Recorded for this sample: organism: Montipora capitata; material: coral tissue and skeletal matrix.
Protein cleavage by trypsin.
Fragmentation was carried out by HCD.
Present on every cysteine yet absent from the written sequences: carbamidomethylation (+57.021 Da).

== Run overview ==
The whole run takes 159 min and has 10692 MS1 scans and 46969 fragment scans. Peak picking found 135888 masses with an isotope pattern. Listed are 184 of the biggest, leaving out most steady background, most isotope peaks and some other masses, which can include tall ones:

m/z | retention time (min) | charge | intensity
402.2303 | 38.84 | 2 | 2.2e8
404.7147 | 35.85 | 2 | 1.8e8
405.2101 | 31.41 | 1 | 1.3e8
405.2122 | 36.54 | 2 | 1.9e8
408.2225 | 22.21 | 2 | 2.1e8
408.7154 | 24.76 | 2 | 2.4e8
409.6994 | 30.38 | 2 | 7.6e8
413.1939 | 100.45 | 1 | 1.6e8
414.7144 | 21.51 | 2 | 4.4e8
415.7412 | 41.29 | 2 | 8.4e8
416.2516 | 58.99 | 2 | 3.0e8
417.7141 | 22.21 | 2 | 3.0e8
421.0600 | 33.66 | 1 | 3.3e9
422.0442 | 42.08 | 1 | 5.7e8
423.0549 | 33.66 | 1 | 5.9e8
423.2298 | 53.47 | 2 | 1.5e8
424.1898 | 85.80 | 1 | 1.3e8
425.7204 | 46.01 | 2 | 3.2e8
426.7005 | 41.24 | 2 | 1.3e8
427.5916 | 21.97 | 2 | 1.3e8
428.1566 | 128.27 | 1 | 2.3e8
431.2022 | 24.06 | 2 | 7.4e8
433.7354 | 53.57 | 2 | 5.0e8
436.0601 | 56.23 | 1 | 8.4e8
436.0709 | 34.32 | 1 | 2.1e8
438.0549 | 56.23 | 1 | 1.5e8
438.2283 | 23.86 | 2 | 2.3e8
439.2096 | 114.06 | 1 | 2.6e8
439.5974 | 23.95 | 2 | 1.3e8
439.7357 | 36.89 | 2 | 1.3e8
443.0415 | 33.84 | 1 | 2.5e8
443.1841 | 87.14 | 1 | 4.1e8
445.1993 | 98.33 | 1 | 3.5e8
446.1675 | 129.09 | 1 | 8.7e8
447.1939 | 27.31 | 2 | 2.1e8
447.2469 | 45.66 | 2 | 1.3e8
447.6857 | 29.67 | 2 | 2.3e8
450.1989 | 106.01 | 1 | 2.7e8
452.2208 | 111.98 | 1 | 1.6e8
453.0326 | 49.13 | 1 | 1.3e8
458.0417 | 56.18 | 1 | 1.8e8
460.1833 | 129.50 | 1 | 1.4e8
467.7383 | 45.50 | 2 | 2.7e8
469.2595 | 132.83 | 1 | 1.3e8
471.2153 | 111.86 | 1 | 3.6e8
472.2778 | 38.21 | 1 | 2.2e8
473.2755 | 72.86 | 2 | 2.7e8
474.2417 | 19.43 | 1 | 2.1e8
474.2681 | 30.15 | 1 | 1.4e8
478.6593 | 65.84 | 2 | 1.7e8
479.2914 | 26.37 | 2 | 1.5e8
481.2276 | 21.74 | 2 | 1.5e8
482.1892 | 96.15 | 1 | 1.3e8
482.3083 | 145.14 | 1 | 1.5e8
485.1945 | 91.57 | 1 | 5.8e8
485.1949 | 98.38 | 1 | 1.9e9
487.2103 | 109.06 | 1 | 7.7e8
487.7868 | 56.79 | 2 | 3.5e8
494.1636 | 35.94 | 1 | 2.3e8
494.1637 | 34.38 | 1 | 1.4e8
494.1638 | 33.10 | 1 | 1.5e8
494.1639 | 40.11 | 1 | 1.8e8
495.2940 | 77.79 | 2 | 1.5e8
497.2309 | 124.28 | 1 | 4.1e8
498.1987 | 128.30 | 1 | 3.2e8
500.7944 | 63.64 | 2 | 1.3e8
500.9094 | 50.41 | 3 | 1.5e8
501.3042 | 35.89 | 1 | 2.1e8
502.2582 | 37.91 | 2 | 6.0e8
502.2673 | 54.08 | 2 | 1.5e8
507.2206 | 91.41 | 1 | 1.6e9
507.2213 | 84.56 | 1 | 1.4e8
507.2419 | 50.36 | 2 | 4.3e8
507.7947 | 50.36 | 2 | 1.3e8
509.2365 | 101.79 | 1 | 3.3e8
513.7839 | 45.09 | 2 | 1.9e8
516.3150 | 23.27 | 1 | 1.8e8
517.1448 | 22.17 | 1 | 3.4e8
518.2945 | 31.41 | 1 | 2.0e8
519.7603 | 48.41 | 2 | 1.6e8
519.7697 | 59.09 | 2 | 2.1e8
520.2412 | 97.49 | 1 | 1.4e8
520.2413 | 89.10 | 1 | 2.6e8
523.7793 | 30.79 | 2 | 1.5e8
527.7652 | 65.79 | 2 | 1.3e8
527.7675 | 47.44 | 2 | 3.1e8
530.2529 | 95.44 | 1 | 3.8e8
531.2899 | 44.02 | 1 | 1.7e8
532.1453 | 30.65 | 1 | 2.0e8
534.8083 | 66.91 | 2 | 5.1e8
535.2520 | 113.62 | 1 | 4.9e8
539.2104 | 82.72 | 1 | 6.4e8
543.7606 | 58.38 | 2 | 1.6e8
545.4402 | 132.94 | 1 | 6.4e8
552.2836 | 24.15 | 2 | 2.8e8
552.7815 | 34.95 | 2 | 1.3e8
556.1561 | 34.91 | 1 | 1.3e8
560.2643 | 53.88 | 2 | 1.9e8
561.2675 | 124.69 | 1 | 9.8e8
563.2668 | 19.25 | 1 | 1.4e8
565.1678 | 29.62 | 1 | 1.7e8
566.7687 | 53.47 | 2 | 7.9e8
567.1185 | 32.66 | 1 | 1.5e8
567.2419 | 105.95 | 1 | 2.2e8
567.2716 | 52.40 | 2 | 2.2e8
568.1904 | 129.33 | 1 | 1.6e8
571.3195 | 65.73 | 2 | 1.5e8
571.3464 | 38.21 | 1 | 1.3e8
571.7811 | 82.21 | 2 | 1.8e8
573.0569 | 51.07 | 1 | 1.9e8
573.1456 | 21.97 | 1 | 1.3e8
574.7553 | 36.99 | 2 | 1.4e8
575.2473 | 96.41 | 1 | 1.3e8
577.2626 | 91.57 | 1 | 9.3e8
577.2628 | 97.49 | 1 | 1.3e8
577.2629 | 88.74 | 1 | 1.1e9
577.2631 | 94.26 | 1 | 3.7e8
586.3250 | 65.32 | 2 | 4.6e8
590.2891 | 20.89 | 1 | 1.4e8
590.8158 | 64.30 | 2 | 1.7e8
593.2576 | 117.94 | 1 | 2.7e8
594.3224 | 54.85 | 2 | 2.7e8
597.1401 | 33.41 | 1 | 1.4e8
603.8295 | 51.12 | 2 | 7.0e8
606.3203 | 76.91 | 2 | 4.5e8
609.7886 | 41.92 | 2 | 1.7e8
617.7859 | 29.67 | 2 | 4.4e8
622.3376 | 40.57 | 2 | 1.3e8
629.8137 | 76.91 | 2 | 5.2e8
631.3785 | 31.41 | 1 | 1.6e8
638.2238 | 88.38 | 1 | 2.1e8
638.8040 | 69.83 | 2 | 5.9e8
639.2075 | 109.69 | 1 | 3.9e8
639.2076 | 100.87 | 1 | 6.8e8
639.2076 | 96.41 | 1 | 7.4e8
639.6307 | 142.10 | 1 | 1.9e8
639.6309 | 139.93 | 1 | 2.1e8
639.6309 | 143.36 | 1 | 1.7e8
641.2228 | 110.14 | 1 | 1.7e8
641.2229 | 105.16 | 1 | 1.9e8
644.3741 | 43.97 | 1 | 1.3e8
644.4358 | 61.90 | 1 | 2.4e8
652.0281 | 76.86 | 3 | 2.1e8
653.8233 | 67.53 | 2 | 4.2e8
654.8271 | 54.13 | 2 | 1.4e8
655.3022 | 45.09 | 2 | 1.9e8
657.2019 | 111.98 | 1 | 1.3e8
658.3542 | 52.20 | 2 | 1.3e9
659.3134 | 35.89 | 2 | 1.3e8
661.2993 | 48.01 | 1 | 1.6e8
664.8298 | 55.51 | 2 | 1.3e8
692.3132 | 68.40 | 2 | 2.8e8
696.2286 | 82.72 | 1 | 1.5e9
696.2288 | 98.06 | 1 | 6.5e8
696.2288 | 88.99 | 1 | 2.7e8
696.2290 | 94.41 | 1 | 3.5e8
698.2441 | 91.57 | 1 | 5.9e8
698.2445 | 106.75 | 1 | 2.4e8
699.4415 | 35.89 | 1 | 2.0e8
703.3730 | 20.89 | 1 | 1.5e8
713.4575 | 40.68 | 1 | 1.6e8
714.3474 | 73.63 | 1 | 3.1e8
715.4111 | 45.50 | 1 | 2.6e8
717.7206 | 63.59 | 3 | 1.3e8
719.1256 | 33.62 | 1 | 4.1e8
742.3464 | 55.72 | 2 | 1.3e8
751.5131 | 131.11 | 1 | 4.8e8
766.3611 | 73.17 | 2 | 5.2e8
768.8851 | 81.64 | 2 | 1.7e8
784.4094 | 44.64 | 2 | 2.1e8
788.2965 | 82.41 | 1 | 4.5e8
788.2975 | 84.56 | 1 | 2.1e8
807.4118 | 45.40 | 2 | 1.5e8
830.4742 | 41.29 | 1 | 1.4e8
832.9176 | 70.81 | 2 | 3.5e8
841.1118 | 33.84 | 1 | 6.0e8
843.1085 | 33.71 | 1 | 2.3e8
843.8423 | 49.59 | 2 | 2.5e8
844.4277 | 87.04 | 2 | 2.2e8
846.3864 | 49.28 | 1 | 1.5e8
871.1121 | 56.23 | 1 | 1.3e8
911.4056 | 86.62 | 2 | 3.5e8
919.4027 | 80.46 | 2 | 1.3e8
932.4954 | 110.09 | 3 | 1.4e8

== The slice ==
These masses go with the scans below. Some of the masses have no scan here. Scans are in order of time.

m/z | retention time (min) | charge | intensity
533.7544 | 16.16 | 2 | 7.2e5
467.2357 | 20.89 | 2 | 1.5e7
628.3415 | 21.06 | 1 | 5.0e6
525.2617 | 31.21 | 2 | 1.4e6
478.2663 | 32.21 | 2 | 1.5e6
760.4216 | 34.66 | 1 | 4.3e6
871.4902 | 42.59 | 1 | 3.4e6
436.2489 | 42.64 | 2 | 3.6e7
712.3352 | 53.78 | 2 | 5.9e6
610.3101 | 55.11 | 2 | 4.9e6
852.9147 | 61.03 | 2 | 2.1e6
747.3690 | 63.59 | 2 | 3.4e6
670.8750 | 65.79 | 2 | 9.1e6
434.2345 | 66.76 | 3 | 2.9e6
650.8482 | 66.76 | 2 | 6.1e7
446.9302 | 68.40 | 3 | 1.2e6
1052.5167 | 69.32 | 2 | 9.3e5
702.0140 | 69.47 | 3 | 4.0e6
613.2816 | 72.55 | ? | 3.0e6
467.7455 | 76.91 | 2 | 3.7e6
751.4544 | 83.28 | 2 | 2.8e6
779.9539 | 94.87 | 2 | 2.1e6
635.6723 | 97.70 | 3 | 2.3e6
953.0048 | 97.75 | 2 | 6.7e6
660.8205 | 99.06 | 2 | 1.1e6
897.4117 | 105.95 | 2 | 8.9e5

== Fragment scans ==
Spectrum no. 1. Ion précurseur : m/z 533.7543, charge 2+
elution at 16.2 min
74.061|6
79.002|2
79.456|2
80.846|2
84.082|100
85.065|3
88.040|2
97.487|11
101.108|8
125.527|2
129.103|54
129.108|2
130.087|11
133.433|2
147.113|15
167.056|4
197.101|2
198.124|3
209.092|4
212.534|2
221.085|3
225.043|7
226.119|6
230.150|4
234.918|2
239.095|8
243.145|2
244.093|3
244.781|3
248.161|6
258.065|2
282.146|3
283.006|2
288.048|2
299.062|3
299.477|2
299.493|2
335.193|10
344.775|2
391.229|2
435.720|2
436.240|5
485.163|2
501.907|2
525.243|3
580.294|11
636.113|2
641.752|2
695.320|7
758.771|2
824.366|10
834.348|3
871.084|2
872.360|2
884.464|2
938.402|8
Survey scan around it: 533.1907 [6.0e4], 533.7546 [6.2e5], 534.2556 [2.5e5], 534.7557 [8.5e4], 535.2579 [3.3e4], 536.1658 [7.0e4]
Putative peptide: KNEDGSTSTK (firm, 99%)
Assignments: K-NH3 immonium (84.082); y1-H2O (129.103); y1 (147.113); y6 (580.294); y1-NH3 (130.087); y3 (335.193); y8 (824.366); y9 (938.402); a1 (101.108); y7 (695.320); y2 (248.161); b2-NH3 (226.119); T immonium (74.061); y4 (436.240); y2-H2O (230.150); p-NH3 2+ (525.243); b2 (243.145); D immonium (88.040)

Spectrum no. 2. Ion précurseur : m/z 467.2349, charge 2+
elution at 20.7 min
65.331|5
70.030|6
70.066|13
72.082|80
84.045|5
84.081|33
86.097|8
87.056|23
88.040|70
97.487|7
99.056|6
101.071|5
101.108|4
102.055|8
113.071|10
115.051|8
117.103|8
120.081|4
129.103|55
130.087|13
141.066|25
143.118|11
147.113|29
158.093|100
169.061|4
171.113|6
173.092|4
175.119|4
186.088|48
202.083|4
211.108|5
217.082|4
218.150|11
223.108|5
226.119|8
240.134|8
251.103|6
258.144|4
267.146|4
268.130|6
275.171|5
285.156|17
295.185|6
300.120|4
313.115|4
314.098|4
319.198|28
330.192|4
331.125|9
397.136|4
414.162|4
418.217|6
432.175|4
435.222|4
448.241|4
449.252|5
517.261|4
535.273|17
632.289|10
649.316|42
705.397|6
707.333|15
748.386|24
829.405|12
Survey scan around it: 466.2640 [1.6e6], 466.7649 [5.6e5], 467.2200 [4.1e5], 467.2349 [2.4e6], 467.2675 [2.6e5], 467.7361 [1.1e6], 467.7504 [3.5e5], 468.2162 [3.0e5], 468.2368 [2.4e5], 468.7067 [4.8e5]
Putative peptide: NAVNSETAK (firm, 99%)
Assignments: a2 (158.093); V immonium (72.082); y1-H2O (129.103); b2 (186.088); y6 (649.316); K-NH3 immonium (84.081); y1 (147.113); y3 (319.198); y7 (748.386); a1 (87.056); b3 (285.156); y5 (535.273); y1-NH3 (130.087); y2 (218.150); int(AV-CO) (143.118); y6-NH3 (632.289); int(NSE) (331.125); E immonium (102.055); int(AV) (171.113); b3-NH3 (268.130); E-H2O immonium (84.045); y5-H2O (517.261); b3-H2O (267.146); int(NSE-H2O) (313.115); y4 (448.241); int(NSET) (432.175); b2-NH3 (169.061); int(TA) (173.092); K immonium (101.108); int(SE) (217.082); int(NS) (202.083)

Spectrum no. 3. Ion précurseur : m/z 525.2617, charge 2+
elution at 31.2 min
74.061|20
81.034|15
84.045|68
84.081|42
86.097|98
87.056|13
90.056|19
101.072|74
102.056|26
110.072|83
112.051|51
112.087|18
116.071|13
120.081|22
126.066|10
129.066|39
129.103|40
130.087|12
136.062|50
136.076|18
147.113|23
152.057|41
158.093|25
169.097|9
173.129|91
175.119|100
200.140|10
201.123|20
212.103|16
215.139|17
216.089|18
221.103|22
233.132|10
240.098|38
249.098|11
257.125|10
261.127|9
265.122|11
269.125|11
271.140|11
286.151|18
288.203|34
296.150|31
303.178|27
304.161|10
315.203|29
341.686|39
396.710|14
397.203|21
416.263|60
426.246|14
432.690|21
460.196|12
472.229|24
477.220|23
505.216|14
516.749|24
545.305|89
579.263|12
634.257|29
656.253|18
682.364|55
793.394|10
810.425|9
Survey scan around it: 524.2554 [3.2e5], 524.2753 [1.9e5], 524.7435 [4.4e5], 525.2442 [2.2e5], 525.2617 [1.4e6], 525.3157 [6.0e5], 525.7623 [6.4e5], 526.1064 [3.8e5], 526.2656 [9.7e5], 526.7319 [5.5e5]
Putative peptide: (-17.03)-QQQHELQR (firm, 99%)
Assignments: y1 (175.119); L/I immonium (86.097); y4 (545.305); H immonium (110.072); Q immonium (101.072); a1 (84.045); y3 (416.263); y5 (682.364); y5 2+ (341.686); b2 (240.098); b5 (634.257); y2 (303.178); E immonium (102.056); y1-NH3 (158.093); p-NH3 2+ (516.749); a4 (477.220); y6-NH3 2+ (397.203); y2-NH3 (286.151); R-NH3 immonium (112.087); a2 (212.103); y6-H2O 2+ (396.710); b4 (505.216); y6-NH3 (793.394); int(QQ) (257.125); y6 (810.425)

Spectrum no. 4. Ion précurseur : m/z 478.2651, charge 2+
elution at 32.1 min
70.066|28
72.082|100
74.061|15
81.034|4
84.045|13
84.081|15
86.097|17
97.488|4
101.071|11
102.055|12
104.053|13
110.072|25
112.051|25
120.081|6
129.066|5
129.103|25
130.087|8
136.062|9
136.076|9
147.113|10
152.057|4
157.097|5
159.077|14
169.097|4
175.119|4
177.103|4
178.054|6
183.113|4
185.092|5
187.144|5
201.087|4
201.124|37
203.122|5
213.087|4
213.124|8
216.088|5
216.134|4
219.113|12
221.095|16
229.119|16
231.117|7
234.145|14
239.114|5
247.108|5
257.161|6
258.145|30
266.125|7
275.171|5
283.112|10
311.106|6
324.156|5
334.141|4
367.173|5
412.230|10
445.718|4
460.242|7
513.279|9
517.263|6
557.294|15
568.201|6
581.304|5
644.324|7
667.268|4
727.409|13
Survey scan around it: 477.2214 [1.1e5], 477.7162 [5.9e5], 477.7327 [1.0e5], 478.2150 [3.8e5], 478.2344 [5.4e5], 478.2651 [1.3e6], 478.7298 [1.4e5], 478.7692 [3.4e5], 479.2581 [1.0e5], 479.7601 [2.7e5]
Putative peptide: VETLTHQK (firm, 99%)
Assignments: V immonium (72.082); a2 (201.124); y2-NH3 (258.145); H immonium (110.072); y1-H2O (129.103); L/I immonium (86.097); b2 (229.119); K-NH3 immonium (84.081); T immonium (74.061); y6 (727.409); E-H2O immonium (84.045); E immonium (102.055); Q immonium (101.071); y3 (412.230); y1 (147.113); y4 (513.279); y1-NH3 (130.087); y2-H2O (257.161); y2 (275.171); int(THQ) (367.173)

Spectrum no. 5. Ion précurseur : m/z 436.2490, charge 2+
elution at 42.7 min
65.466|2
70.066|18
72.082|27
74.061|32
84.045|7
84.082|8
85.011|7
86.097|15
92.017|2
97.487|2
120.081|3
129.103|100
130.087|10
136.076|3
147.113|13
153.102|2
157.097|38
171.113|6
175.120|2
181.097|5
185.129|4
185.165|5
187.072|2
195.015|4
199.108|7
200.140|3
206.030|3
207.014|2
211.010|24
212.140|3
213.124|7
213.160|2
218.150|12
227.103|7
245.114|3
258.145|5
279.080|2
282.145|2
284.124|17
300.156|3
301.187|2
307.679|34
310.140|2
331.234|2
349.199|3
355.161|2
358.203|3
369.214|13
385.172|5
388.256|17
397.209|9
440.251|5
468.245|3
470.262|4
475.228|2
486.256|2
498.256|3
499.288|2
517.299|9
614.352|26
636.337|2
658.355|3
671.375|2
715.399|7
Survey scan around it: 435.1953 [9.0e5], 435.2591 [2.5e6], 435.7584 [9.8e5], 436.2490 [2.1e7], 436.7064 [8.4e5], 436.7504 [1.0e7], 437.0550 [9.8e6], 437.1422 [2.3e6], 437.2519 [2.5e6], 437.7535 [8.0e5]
Putative peptide: GVTPEGIAK (firm, 99%)
Assignments: a2 (129.103); b2 (157.097); y6 2+ (307.679); T immonium (74.061); V immonium (72.082); y6 (614.352); P immonium (70.066); y4 (388.256); int(PEG) (284.124); L/I immonium (86.097); y1 (147.113); y2 (218.150); y1-NH3 (130.087); y5 (517.299); int(PEGI) (397.209); K-NH3 immonium (84.082); E-H2O immonium (84.045); y7 (715.399); int(TP) (199.108); int(PE) (227.103); int(GI) (171.113); b3 (258.145); int(TPEG) (385.172); int(TP-H2O) (181.097); int(IA) (185.129); y7 2+ (358.203); int(PEGIA) (468.245); y7-H2O 2+ (349.199); y2-H2O (200.140); int(EGI) (300.156); y5-H2O (499.288); b7-H2O (636.337); y3 (331.234); int(EG) (187.072); int(EGI-H2O) (282.145)

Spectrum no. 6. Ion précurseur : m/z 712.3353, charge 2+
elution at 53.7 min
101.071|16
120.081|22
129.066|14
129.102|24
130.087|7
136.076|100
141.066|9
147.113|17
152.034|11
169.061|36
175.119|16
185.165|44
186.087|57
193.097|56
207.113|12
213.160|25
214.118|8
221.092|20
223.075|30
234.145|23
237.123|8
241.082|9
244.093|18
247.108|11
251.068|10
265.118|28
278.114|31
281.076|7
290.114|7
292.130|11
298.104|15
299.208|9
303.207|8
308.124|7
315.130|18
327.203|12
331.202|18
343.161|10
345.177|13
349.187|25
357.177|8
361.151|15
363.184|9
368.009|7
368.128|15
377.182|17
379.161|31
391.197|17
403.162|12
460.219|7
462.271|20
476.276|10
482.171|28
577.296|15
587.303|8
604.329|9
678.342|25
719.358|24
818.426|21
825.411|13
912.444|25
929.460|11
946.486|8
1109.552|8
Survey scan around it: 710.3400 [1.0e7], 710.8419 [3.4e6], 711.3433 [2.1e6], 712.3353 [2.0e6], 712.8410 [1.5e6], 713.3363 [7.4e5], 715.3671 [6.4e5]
Putative peptide: GQEYQVDQLESK (good, 90%)
Assignments: Y immonium (136.076); b2 (186.087); b2-NH3 (169.061); y1-H2O (129.102); y6 (719.358); y2 (234.145); y7 (818.426); b3 (315.130); y1 (147.113); int(YQV) (391.197); Q immonium (101.071); b3-NH3 (298.104); y3-H2O (345.177); y8-NH3 (929.460); int(QVD) (343.161); y4 (476.276); y5 (604.329); y3 (363.184); y8 (946.486); int(DQL) (357.177); y9 (1109.552); y5-NH3 (587.303); y1-NH3 (130.087)

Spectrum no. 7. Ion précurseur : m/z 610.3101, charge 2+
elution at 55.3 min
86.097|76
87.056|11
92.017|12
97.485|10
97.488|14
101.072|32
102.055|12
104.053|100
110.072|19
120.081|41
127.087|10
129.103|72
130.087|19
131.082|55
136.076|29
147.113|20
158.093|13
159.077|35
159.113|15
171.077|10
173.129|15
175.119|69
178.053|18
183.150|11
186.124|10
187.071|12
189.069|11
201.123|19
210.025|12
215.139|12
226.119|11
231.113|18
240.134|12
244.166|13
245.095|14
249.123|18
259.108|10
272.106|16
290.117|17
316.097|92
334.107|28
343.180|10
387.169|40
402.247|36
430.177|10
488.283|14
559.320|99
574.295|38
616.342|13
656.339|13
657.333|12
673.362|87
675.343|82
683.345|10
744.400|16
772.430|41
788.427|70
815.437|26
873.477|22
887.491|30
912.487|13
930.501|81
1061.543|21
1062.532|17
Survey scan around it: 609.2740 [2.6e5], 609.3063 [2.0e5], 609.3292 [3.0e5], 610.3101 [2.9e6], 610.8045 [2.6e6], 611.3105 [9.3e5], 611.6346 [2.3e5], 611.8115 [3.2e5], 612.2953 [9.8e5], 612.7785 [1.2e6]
Putative peptide: SAMGTVNPSSLR (firm, 99%)
Assignments: M immonium (104.053); y5 (559.320); y6 (673.362); y9 (930.501); L/I immonium (86.097); y1 (175.119); a2 (131.082); y7 (772.430); b2 (159.077); y8 (873.477); y10 (1061.543); int(TV) (201.123); b3 (290.117); b3-H2O (272.106); int(TV-CO) (173.129); y9-H2O (912.487); y1-NH3 (158.093); y6-NH3 (656.339); N immonium (87.056); int(MG) (189.069); b5-H2O (430.177)

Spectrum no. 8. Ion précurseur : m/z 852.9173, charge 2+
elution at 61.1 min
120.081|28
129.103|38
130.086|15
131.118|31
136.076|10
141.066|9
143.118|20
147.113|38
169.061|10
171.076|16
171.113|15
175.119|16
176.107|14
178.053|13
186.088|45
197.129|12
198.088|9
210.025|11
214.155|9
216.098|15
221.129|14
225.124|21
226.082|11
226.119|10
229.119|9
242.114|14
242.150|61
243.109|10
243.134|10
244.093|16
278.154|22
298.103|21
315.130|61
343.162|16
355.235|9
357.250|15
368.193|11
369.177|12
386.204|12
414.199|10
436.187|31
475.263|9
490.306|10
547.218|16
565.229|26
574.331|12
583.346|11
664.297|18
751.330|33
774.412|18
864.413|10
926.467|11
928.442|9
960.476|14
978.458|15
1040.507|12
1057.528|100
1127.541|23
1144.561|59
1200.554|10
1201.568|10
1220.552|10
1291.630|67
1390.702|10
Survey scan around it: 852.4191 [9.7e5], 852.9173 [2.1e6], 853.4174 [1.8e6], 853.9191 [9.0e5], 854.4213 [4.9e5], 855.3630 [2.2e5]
Putative peptide: ANEVFSPGEAEVTQAR (firm, 99%)
Assignments: y10 (1057.528); y12 (1291.630); b3 (315.130); y11 (1144.561); b2 (186.088); F immonium (120.081); y11-NH3 (1127.541); b3-NH3 (298.103); y7 (774.412); int(NE) (244.093); y1 (175.119); int(NEV) (343.162); int(NE-CO) (216.098); y9 (960.476); int(SPG) (242.114); y5 (574.331); a4 (386.204); y10-NH3 (1040.507); int(NE-H2O) (226.082); b2-NH3 (169.061); y13 (1390.702); b4 (414.199); y4 (475.263); int(EV) (229.119)

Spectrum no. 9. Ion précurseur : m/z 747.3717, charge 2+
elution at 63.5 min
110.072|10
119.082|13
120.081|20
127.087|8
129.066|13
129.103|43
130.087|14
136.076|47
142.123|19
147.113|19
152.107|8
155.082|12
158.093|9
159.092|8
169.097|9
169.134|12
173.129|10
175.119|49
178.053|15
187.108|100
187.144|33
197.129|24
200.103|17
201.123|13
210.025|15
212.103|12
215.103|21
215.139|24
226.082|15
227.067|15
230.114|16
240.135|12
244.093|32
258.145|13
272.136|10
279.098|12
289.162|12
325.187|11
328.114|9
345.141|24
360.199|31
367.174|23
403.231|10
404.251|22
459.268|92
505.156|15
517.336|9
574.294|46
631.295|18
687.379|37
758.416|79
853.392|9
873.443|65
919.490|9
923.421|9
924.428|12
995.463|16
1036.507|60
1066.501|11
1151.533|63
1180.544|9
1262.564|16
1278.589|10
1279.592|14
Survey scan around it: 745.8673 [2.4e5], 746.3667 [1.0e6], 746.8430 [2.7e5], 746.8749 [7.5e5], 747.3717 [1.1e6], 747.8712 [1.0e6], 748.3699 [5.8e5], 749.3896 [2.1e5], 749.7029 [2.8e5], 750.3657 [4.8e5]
Putative peptide: LTQDYDALDVANR (good, 90%)
Assignments: int(DV-CO) (187.108); y4 (459.268); y7 (758.416); y8 (873.443); y10 (1151.533); y9 (1036.507); y1 (175.119); Y immonium (136.076); y5 (574.294); y6 (687.379); a2 (187.144); int(QD) (244.093); y3 (360.199); b2 (215.139); b2-H2O (197.129); int(TQD) (345.141); int(DV) (215.103); y11-H2O 2+ (631.295); y11-NH3 (1262.564); int(TQ) (230.114); y11 (1279.592); y2 (289.162); int(TQ-H2O) (212.103); int(DY) (279.098); b3-H2O (325.187); y2-NH3 (272.136); y1-NH3 (158.093)

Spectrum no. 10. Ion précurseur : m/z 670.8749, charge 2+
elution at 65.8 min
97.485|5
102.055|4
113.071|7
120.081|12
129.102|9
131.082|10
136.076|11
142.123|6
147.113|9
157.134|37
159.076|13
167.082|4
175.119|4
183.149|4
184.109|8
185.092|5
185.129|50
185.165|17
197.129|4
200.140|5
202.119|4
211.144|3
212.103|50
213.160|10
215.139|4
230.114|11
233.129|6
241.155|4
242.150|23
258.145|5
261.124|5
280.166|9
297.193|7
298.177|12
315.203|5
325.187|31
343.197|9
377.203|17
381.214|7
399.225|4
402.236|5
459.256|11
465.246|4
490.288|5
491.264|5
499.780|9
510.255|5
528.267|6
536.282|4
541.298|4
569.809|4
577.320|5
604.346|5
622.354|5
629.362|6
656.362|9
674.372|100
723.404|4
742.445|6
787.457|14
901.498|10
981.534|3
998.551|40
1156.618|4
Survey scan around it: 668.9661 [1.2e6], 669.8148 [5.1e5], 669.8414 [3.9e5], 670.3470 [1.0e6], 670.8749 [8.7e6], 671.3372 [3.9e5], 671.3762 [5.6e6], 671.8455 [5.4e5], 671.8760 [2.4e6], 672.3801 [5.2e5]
Putative peptide: LAGTPNIPSITEK (firm, 99%)
Assignments: y6 (674.372); int(PN) (212.103); b2 (185.129); y9 (998.551); a2 (157.134); b4-H2O (325.187); b3 (242.150); y3 (377.203); y7 (787.457); int(GT) (159.076); int(IPS) (298.177); int(AGT) (230.114); int(GT-CO) (131.082); y8 (901.498); y9 2+ (499.780); y1 (147.113); int(IPS-H2O) (280.166); b4 (343.197); y6-H2O (656.362); y1-H2O (129.102); int(PN-CO) (184.109); int(PSITE) (528.267); y9-NH3 2+ (491.264); y2-H2O (258.145); y5 (577.320); int(PNIPSI) (622.354); int(PS) (185.092); a4 (315.203); y4 (490.288); int(PS-H2O) (167.082); y11 (1156.618); int(IT-H2O) (197.129); int(IP-CO) (183.149); int(PSIT) (399.225); y10-H2O 2+ (541.298); int(IT) (215.139); y11-H2O 2+ (569.809); b6-H2O (536.282); E immonium (102.055); int(IP) (211.144); y9-NH3 (981.534)

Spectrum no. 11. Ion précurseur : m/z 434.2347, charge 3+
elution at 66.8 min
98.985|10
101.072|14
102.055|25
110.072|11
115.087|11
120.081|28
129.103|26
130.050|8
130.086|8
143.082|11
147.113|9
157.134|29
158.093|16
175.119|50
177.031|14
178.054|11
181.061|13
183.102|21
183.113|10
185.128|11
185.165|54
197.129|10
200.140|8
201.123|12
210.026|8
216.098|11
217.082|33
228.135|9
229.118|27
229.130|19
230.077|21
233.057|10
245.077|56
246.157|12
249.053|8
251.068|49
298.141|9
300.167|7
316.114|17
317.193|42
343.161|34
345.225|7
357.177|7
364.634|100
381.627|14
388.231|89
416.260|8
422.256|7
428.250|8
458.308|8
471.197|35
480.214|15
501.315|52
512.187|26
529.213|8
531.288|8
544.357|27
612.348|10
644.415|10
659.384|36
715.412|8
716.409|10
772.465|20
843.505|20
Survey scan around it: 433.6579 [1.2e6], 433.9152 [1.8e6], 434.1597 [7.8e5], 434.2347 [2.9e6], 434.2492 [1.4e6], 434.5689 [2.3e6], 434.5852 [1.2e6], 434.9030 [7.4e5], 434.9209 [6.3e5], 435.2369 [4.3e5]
Putative peptide: IDNLESQLAAAR (firm, 99%)
Assignments: y4 (388.231); y5 (501.315); y1 (175.119); y3 (317.193); b3 (343.161); b2 (229.118); E immonium (102.055); y2-NH3 (229.130); y1-NH3 (158.093); Q immonium (101.072); y2 (246.157); a2 (201.123); y6-NH3 (612.348); y7 (716.409); int(NLE) (357.177); y3-NH3 (300.167)

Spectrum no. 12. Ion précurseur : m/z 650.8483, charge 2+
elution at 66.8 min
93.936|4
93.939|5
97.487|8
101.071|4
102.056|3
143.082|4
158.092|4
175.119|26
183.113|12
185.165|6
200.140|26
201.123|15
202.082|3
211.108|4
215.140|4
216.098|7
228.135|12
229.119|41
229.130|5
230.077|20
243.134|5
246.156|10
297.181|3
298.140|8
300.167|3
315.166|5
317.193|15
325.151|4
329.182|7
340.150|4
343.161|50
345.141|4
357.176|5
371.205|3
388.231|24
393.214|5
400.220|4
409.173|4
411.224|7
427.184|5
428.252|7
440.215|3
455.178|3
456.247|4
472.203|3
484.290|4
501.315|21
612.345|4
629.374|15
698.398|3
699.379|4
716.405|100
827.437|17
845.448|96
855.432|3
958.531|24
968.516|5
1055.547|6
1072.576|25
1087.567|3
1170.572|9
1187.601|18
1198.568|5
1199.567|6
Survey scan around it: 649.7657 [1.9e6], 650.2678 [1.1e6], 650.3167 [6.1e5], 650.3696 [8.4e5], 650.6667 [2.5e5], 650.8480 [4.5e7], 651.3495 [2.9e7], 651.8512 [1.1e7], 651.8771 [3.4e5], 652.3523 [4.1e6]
The same neutral mass as scan 11, in a different charge state and at about the same time. Recurring here: that scan's b2, b3, y1, y2, y3, y4, y5 and y7.
Putative peptide: IDNLESQLAAAR (firm, 99%)
Assignments: y7 (716.405); y8 (845.448); b3 (343.161); b2 (229.119); y1 (175.119); int(NL-CO) (200.140); y10 (1072.576); y9 (958.531); y4 (388.231); y5 (501.315); int(DN) (230.077); y11 (1187.601); y8-H2O (827.437); a2 (201.123); y3 (317.193); y6 (629.374); int(NL) (228.135); y2 (246.156); y11-NH3 (1170.572); int(SQ) (216.098); int(SQL) (329.182); a4 (428.252); b10 (1055.547); int(NLE) (357.176); int(LE) (243.134); a3 (315.166); y2-NH3 (229.130); int(SQLA) (400.220); y6-NH3 (612.345); Q immonium (101.071); int(AA) (143.082); y5-NH3 (484.290); y7-NH3 (699.379); int(ESQ) (345.141); b4 (456.247); y1-NH3 (158.092); b2-H2O (211.108); int(LE-CO) (215.140); b3-H2O (325.151); E immonium (102.056); y4-NH3 (371.205); int(DNLE) (472.203); y3-NH3 (300.167); int(DN-CO) (202.082); y7-H2O (698.398)

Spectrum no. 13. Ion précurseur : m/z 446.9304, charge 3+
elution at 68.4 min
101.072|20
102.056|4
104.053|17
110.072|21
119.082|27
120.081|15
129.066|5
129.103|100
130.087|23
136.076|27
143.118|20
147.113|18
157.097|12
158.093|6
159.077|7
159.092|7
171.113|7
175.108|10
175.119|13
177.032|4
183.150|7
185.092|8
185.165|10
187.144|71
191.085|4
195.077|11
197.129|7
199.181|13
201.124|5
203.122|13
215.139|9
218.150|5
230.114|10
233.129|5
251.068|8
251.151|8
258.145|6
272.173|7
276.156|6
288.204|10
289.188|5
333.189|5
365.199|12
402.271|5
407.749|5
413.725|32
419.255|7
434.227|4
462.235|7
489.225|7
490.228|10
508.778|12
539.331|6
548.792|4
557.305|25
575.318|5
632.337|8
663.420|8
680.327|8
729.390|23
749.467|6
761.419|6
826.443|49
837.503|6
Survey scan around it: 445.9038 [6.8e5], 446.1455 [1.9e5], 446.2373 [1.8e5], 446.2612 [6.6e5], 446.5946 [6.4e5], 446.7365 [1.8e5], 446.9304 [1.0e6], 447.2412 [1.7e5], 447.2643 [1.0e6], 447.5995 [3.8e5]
Putative peptide: TLGIKPPGE(+14.02)ISGR (tentative, 55%)
Assignments: a2 (187.144); y8 (826.443); y8 2+ (413.725); y5-H2O (557.305); y7 (729.390); y1 (175.119); y7 2+ (365.199); b2 (215.139); y6 (632.337); b2-H2O (197.129); int(ISG) (258.145); y1-NH3 (158.093); y5 (575.318)

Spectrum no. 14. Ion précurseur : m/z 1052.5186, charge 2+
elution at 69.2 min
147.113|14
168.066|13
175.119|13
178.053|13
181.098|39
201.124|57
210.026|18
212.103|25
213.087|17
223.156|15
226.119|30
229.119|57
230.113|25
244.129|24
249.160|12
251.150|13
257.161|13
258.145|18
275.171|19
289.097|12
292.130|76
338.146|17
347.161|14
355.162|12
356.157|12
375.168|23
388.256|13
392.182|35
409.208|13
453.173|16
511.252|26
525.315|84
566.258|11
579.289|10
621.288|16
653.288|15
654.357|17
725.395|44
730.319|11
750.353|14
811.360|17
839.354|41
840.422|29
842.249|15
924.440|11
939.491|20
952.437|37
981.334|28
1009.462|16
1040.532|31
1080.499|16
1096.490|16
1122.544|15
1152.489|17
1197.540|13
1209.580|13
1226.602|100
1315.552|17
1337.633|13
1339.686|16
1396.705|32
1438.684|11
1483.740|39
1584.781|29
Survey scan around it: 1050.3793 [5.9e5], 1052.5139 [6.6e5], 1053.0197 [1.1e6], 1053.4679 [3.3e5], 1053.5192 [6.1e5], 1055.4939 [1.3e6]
Putative peptide: DLYQTSGIGETVDAEHIQK (firm, 99%)
Assignments: y11 (1226.602); y4 (525.315); int(YQ) (292.130); b2 (229.119); a2 (201.124); y6 (725.395); y14 (1483.740); b3 (392.182); y13 (1396.705); y9 (1040.532); y15 (1584.781); y7 (840.422); int(QT) (230.113); int(QT-H2O) (212.103); y8 (939.491); y2 (275.171); y2-NH3 (258.145); int(AEH) (338.146); y5 (654.357); y12 (1339.686); b5 (621.288); int(DAEH) (453.173); int(HI-CO) (223.156); y1 (147.113); y11-NH3 (1209.580); int(HI) (251.150); y2-H2O (257.161); y3 (388.256)

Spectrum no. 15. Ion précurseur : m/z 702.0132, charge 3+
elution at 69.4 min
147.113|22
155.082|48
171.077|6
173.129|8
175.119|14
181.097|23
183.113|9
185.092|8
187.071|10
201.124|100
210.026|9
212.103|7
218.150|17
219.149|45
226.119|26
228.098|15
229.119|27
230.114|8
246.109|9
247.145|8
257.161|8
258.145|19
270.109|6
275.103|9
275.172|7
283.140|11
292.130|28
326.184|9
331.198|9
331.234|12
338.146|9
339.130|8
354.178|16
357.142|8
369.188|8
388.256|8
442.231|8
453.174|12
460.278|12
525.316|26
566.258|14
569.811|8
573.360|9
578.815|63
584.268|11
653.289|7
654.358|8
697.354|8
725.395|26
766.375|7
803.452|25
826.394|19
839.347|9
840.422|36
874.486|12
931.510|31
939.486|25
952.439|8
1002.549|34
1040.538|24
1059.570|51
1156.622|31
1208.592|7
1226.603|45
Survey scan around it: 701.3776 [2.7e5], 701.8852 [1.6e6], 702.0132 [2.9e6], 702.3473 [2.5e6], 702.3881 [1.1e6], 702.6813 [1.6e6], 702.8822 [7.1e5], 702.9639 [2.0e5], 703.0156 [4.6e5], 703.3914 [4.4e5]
Same neutral mass as scan 14, at another charge and at about the same time. Recurring here: scan 14's y3, y4, y5, y6, y7, y8, y9 and y11.
Putative peptide: DLYQTSGIGETVDAEHIQK (firm, 99%)
Assignments: a2 (201.124); y11 (1226.603); y7 (840.422); b2 (229.119); y4 (525.316); y6 (725.395); y8 (939.486); y9 (1040.538); y1 (147.113); y2-NH3 (258.145); int(TSG-H2O) (228.098); int(DAEH) (453.174); int(TSG) (246.109); int(AEH) (338.146); y5 (654.358); y3 (388.256); y2-H2O (257.161); y2 (275.172); y11-H2O (1208.592)

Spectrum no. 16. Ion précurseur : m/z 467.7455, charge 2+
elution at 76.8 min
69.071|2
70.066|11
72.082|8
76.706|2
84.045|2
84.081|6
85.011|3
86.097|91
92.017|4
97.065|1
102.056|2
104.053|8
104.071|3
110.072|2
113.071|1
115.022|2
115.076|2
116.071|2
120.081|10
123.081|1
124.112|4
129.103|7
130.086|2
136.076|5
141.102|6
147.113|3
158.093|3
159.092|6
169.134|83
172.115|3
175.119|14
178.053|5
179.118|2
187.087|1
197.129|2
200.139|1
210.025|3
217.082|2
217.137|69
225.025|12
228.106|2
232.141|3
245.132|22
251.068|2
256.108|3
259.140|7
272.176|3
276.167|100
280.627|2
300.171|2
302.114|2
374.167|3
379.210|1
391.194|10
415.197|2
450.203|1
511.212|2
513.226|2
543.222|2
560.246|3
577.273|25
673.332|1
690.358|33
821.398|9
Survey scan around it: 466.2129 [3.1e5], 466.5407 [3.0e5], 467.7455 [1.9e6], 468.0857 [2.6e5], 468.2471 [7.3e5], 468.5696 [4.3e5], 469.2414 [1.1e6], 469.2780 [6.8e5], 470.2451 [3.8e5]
Putative peptide: LMIWDTR (firm, 98%)
Assignments: y2 (276.167); L/I immonium (86.097); a2 (217.137); y5 (690.358); y4 (577.273); b2 (245.132); y1 (175.119); y3 (391.194); y6 (821.398); M immonium (104.053); y2-NH3 (259.140); W immonium (159.092); y1-NH3 (158.093); y4-NH3 (560.246); int(IW-CO) (272.176); y3-NH3 (374.167); int(IW) (300.171); int(IWD) (415.197); int(WD) (302.114); int(DT) (217.082); y4-NH3 2+ (280.627); y5-NH3 (673.332)

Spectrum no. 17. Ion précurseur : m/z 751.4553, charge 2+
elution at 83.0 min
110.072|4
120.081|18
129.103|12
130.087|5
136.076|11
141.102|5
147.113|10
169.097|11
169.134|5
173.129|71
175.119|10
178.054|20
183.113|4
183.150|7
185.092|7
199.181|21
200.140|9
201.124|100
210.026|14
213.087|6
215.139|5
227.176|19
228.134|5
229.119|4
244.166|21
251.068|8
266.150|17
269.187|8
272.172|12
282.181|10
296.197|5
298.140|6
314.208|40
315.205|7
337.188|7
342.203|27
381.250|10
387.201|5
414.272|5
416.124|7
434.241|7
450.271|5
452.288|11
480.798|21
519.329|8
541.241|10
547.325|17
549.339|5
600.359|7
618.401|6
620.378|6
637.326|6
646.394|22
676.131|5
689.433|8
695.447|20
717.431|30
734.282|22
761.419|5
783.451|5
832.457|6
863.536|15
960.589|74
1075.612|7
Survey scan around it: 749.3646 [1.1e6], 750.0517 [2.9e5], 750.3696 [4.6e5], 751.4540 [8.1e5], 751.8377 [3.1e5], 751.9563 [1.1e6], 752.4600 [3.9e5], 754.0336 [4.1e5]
Putative peptide: SILLDPPAPALVAPK (firm, 99%)
Assignments: b2 (201.124); y10 (960.589); a2 (173.129); b3 (314.208); int(LLD) (342.203); y10 2+ (480.798); int(IL-CO) (199.181); y2 (244.166); y7 (695.447); int(IL) (227.176); int(PPA) (266.150); int(PPAPAL) (547.325); y9 (863.536); y1-H2O (129.103); int(PALVA) (452.288); int(PA) (169.097); int(PAL) (282.181); y1 (147.113); int(PALV) (381.250); y11 (1075.612); int(DP-CO) (185.092); int(PAPA) (337.188); y3 (315.205); int(PPAPA) (434.241); int(DP) (213.087); y4 (414.272); int(PA-CO) (141.102); y1-NH3 (130.087); b3-H2O (296.197); int(PAPALV) (549.339); int(PAPAL) (450.271); b2-H2O (183.113); int(LD) (229.119)

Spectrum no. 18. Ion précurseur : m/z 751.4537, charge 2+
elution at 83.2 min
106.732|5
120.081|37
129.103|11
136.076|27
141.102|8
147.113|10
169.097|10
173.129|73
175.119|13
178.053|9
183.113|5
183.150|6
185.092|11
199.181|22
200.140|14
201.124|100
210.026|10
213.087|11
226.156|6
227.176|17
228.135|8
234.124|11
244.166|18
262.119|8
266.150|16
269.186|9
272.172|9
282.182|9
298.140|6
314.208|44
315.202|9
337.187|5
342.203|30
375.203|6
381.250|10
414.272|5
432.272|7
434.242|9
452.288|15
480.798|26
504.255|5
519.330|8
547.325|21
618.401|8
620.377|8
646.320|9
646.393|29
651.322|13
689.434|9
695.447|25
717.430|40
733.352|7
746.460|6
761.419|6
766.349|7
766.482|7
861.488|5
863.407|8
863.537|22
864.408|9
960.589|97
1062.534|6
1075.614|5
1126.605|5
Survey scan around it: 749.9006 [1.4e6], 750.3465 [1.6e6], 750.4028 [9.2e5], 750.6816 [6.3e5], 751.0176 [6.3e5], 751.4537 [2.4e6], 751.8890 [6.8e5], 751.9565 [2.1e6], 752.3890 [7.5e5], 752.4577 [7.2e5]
The same precursor as scan 17 and at about the same time. The peaks in common include that scan's y2, y3, y4, y7, y9, y10, y10 2+ and y11.
Putative peptide: SILLDPPAPALVAPK (firm, 99%)
Assignments: b2 (201.124); y10 (960.589); a2 (173.129); b3 (314.208); int(LLD) (342.203); y10 2+ (480.798); y7 (695.447); int(IL-CO) (199.181); y9 (863.537); int(PPAPAL) (547.325); y2 (244.166); int(IL) (227.176); int(PPA) (266.150); int(PALVA) (452.288); int(DP-CO) (185.092); y1-H2O (129.103); int(DP) (213.087); int(PALV) (381.250); int(PA) (169.097); y1 (147.113); int(PAL) (282.182); int(PPAPA) (434.242); y3 (315.202); int(PA-CO) (141.102); y8 (766.482); y9 2+ (432.272); y2-H2O (226.156); y11 (1075.614); int(PAPA) (337.187); b2-H2O (183.113); y4 (414.272)

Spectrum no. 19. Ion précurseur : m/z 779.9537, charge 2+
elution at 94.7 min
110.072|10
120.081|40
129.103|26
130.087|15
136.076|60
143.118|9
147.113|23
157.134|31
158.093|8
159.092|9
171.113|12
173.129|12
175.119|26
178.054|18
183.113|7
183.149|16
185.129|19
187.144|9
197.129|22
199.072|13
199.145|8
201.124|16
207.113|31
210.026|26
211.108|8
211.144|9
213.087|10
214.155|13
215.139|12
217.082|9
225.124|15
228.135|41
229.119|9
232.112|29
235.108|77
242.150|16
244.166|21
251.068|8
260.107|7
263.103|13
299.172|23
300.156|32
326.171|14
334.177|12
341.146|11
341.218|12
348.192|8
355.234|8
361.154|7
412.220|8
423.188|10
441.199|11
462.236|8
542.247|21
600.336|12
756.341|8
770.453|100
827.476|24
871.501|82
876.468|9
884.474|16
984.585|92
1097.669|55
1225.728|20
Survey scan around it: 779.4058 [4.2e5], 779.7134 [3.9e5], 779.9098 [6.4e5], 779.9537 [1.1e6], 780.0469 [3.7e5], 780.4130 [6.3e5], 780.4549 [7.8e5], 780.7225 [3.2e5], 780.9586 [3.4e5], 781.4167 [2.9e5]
Putative peptide: YAVQLLTP(+15.99)ANLLAR (fair, 70%)
Assignments: y7 (770.453); y9 (984.585); y8 (871.501); b2 (235.108); Y immonium (136.076); y10 (1097.669); int(VQ) (228.135); int(LA-CO) (157.134); a2 (207.113); y1 (175.119); int(AVQ) (299.172); int(LT-H2O) (197.129); y11 (1225.728); int(LA) (185.129); int(QL) (242.150); int(QL-CO) (214.155); int(AV) (171.113); b3 (334.177); int(VQL) (341.218); int(LT) (215.139); int(LT-CO) (187.144); int(AV-CO) (143.118); int(QLL) (355.234); int(P(+15.99)ANL) (412.220); b4 (462.236); y1-NH3 (158.093)

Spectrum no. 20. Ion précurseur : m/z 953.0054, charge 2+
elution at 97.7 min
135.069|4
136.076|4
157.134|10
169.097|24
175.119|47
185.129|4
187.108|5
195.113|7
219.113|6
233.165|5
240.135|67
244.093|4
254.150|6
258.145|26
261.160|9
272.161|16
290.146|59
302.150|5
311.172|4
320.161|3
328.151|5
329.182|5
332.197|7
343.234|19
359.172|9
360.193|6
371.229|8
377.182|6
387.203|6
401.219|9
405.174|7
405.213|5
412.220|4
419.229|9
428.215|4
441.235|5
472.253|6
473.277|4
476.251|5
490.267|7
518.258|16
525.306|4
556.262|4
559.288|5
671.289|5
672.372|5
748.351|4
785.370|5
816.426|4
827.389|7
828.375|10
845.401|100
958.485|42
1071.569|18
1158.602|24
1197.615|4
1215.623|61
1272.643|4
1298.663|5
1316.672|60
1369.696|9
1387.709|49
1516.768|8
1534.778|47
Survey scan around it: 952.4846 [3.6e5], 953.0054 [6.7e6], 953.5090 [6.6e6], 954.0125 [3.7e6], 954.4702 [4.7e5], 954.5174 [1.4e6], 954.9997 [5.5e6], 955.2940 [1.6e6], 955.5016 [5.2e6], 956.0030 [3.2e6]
Putative peptide: unidentified

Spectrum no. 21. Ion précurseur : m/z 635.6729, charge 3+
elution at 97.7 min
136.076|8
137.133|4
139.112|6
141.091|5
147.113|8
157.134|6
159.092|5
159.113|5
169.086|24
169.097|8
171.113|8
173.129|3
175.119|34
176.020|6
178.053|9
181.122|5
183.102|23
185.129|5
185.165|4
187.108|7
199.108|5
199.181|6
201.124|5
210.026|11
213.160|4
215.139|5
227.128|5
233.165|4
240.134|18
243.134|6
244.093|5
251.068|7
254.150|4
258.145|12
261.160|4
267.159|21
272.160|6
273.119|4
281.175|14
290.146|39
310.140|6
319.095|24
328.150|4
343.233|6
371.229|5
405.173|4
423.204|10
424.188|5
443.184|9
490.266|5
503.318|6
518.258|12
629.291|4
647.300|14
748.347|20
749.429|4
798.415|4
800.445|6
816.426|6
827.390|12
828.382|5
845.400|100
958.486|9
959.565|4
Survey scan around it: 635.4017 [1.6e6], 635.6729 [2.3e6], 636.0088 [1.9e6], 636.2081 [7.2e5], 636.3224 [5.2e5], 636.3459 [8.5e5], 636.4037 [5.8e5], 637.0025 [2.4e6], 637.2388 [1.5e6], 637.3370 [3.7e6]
Putative peptide: no reliable match

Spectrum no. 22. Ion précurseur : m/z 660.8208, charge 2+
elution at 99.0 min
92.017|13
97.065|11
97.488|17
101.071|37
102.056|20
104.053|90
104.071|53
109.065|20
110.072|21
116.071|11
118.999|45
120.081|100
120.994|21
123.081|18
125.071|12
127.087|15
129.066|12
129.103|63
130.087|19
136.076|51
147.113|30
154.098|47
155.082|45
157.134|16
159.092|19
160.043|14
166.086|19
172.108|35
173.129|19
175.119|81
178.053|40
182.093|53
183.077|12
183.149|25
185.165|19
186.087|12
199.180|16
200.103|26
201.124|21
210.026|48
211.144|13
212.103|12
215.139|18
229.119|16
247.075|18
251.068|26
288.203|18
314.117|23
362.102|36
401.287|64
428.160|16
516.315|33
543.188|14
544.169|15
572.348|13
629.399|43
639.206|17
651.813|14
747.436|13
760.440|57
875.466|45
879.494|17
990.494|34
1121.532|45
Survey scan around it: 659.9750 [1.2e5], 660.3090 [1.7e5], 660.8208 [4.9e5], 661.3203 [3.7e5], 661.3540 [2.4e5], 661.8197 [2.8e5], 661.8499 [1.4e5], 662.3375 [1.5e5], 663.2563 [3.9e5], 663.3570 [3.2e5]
Putative peptide: QAMDDMLDILR (firm, 99%)
Assignments: M immonium (104.053); y1 (175.119); y3 (401.287); y6 (760.440); b2-H2O (182.093); y9 (1121.532); y7 (875.466); y5 (629.399); a1 (101.071); int(MDD) (362.102); a2 (172.108); y8 (990.494); y4 (516.315); b2 (200.103); b3-NH3 (314.117); int(LD-CO) (201.124); int(MD) (247.075); y2 (288.203); b4-H2O (428.160); int(LD) (229.119); b5-NH3 (544.169); b5-H2O (543.188); p-H2O 2+ (651.813); b2-NH3 (183.077)

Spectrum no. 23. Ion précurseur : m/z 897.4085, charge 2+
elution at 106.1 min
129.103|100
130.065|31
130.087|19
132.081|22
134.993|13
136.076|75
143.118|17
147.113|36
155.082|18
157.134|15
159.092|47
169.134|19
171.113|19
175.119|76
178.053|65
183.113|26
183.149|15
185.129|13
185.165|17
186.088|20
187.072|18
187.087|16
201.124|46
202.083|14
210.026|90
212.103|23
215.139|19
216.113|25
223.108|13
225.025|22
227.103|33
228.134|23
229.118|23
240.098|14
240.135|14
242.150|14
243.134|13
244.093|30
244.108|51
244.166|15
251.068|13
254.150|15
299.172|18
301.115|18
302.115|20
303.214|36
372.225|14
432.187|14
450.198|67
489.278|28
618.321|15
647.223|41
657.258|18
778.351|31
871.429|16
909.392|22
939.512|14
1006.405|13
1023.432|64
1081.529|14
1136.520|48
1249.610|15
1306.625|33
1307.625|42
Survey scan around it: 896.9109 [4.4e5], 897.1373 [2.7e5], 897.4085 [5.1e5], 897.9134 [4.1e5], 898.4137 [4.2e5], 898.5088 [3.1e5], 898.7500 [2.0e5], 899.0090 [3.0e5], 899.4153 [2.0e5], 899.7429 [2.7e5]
Putative peptide: GWDQGLLNMCEGEKR via the M+1 peak (good, 90%); else GWDQ(+0.98)GLLNMCEGEKR (speculative, 5%)
Assignments (top candidate): y1 (175.119); y8 (1023.432); b2 (244.108); y9 (1136.520); W immonium (159.092); y11 isotope (1307.625); y2 (303.214); y11 (1306.625); y6 (778.351); y4 (489.278); a2 (216.113); y7 (909.392); int(DQG) (301.115); int(QGL) (299.172); y5 (618.321); y10 (1249.610); y8-NH3 (1006.405)

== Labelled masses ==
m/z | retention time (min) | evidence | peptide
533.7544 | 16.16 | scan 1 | KNEDGSTSTK
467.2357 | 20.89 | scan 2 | NAVNSETAK
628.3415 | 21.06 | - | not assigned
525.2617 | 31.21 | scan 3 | (-17.03)-QQQHELQR
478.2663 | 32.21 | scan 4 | VETLTHQK
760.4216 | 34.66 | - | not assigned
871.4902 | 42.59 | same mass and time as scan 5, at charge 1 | GVTPEGIAK
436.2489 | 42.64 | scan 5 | GVTPEGIAK
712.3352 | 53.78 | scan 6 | GQEYQVDQLESK
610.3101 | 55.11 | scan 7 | SAMGTVNPSSLR
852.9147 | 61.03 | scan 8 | ANEVFSPGEAEVTQAR
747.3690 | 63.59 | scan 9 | LTQDYDALDVANR
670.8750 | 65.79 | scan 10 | LAGTPNIPSITEK
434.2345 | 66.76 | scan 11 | IDNLESQLAAAR
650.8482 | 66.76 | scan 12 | IDNLESQLAAAR
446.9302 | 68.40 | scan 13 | TLGIKPPGE(+14.02)ISGR (uncertain)
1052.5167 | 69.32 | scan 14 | DLYQTSGIGETVDAEHIQK
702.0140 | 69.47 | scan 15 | DLYQTSGIGETVDAEHIQK
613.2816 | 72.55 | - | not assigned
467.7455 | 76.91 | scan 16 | LMIWDTR
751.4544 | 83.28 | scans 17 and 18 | SILLDPPAPALVAPK
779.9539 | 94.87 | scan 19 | YAVQLLTP(+15.99)ANLLAR (uncertain)
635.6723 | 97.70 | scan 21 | not assigned
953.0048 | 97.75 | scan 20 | not assigned
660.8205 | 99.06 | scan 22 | QAMDDMLDILR
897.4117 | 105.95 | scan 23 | GWDQGLLNMCEGEKR via the M+1 peak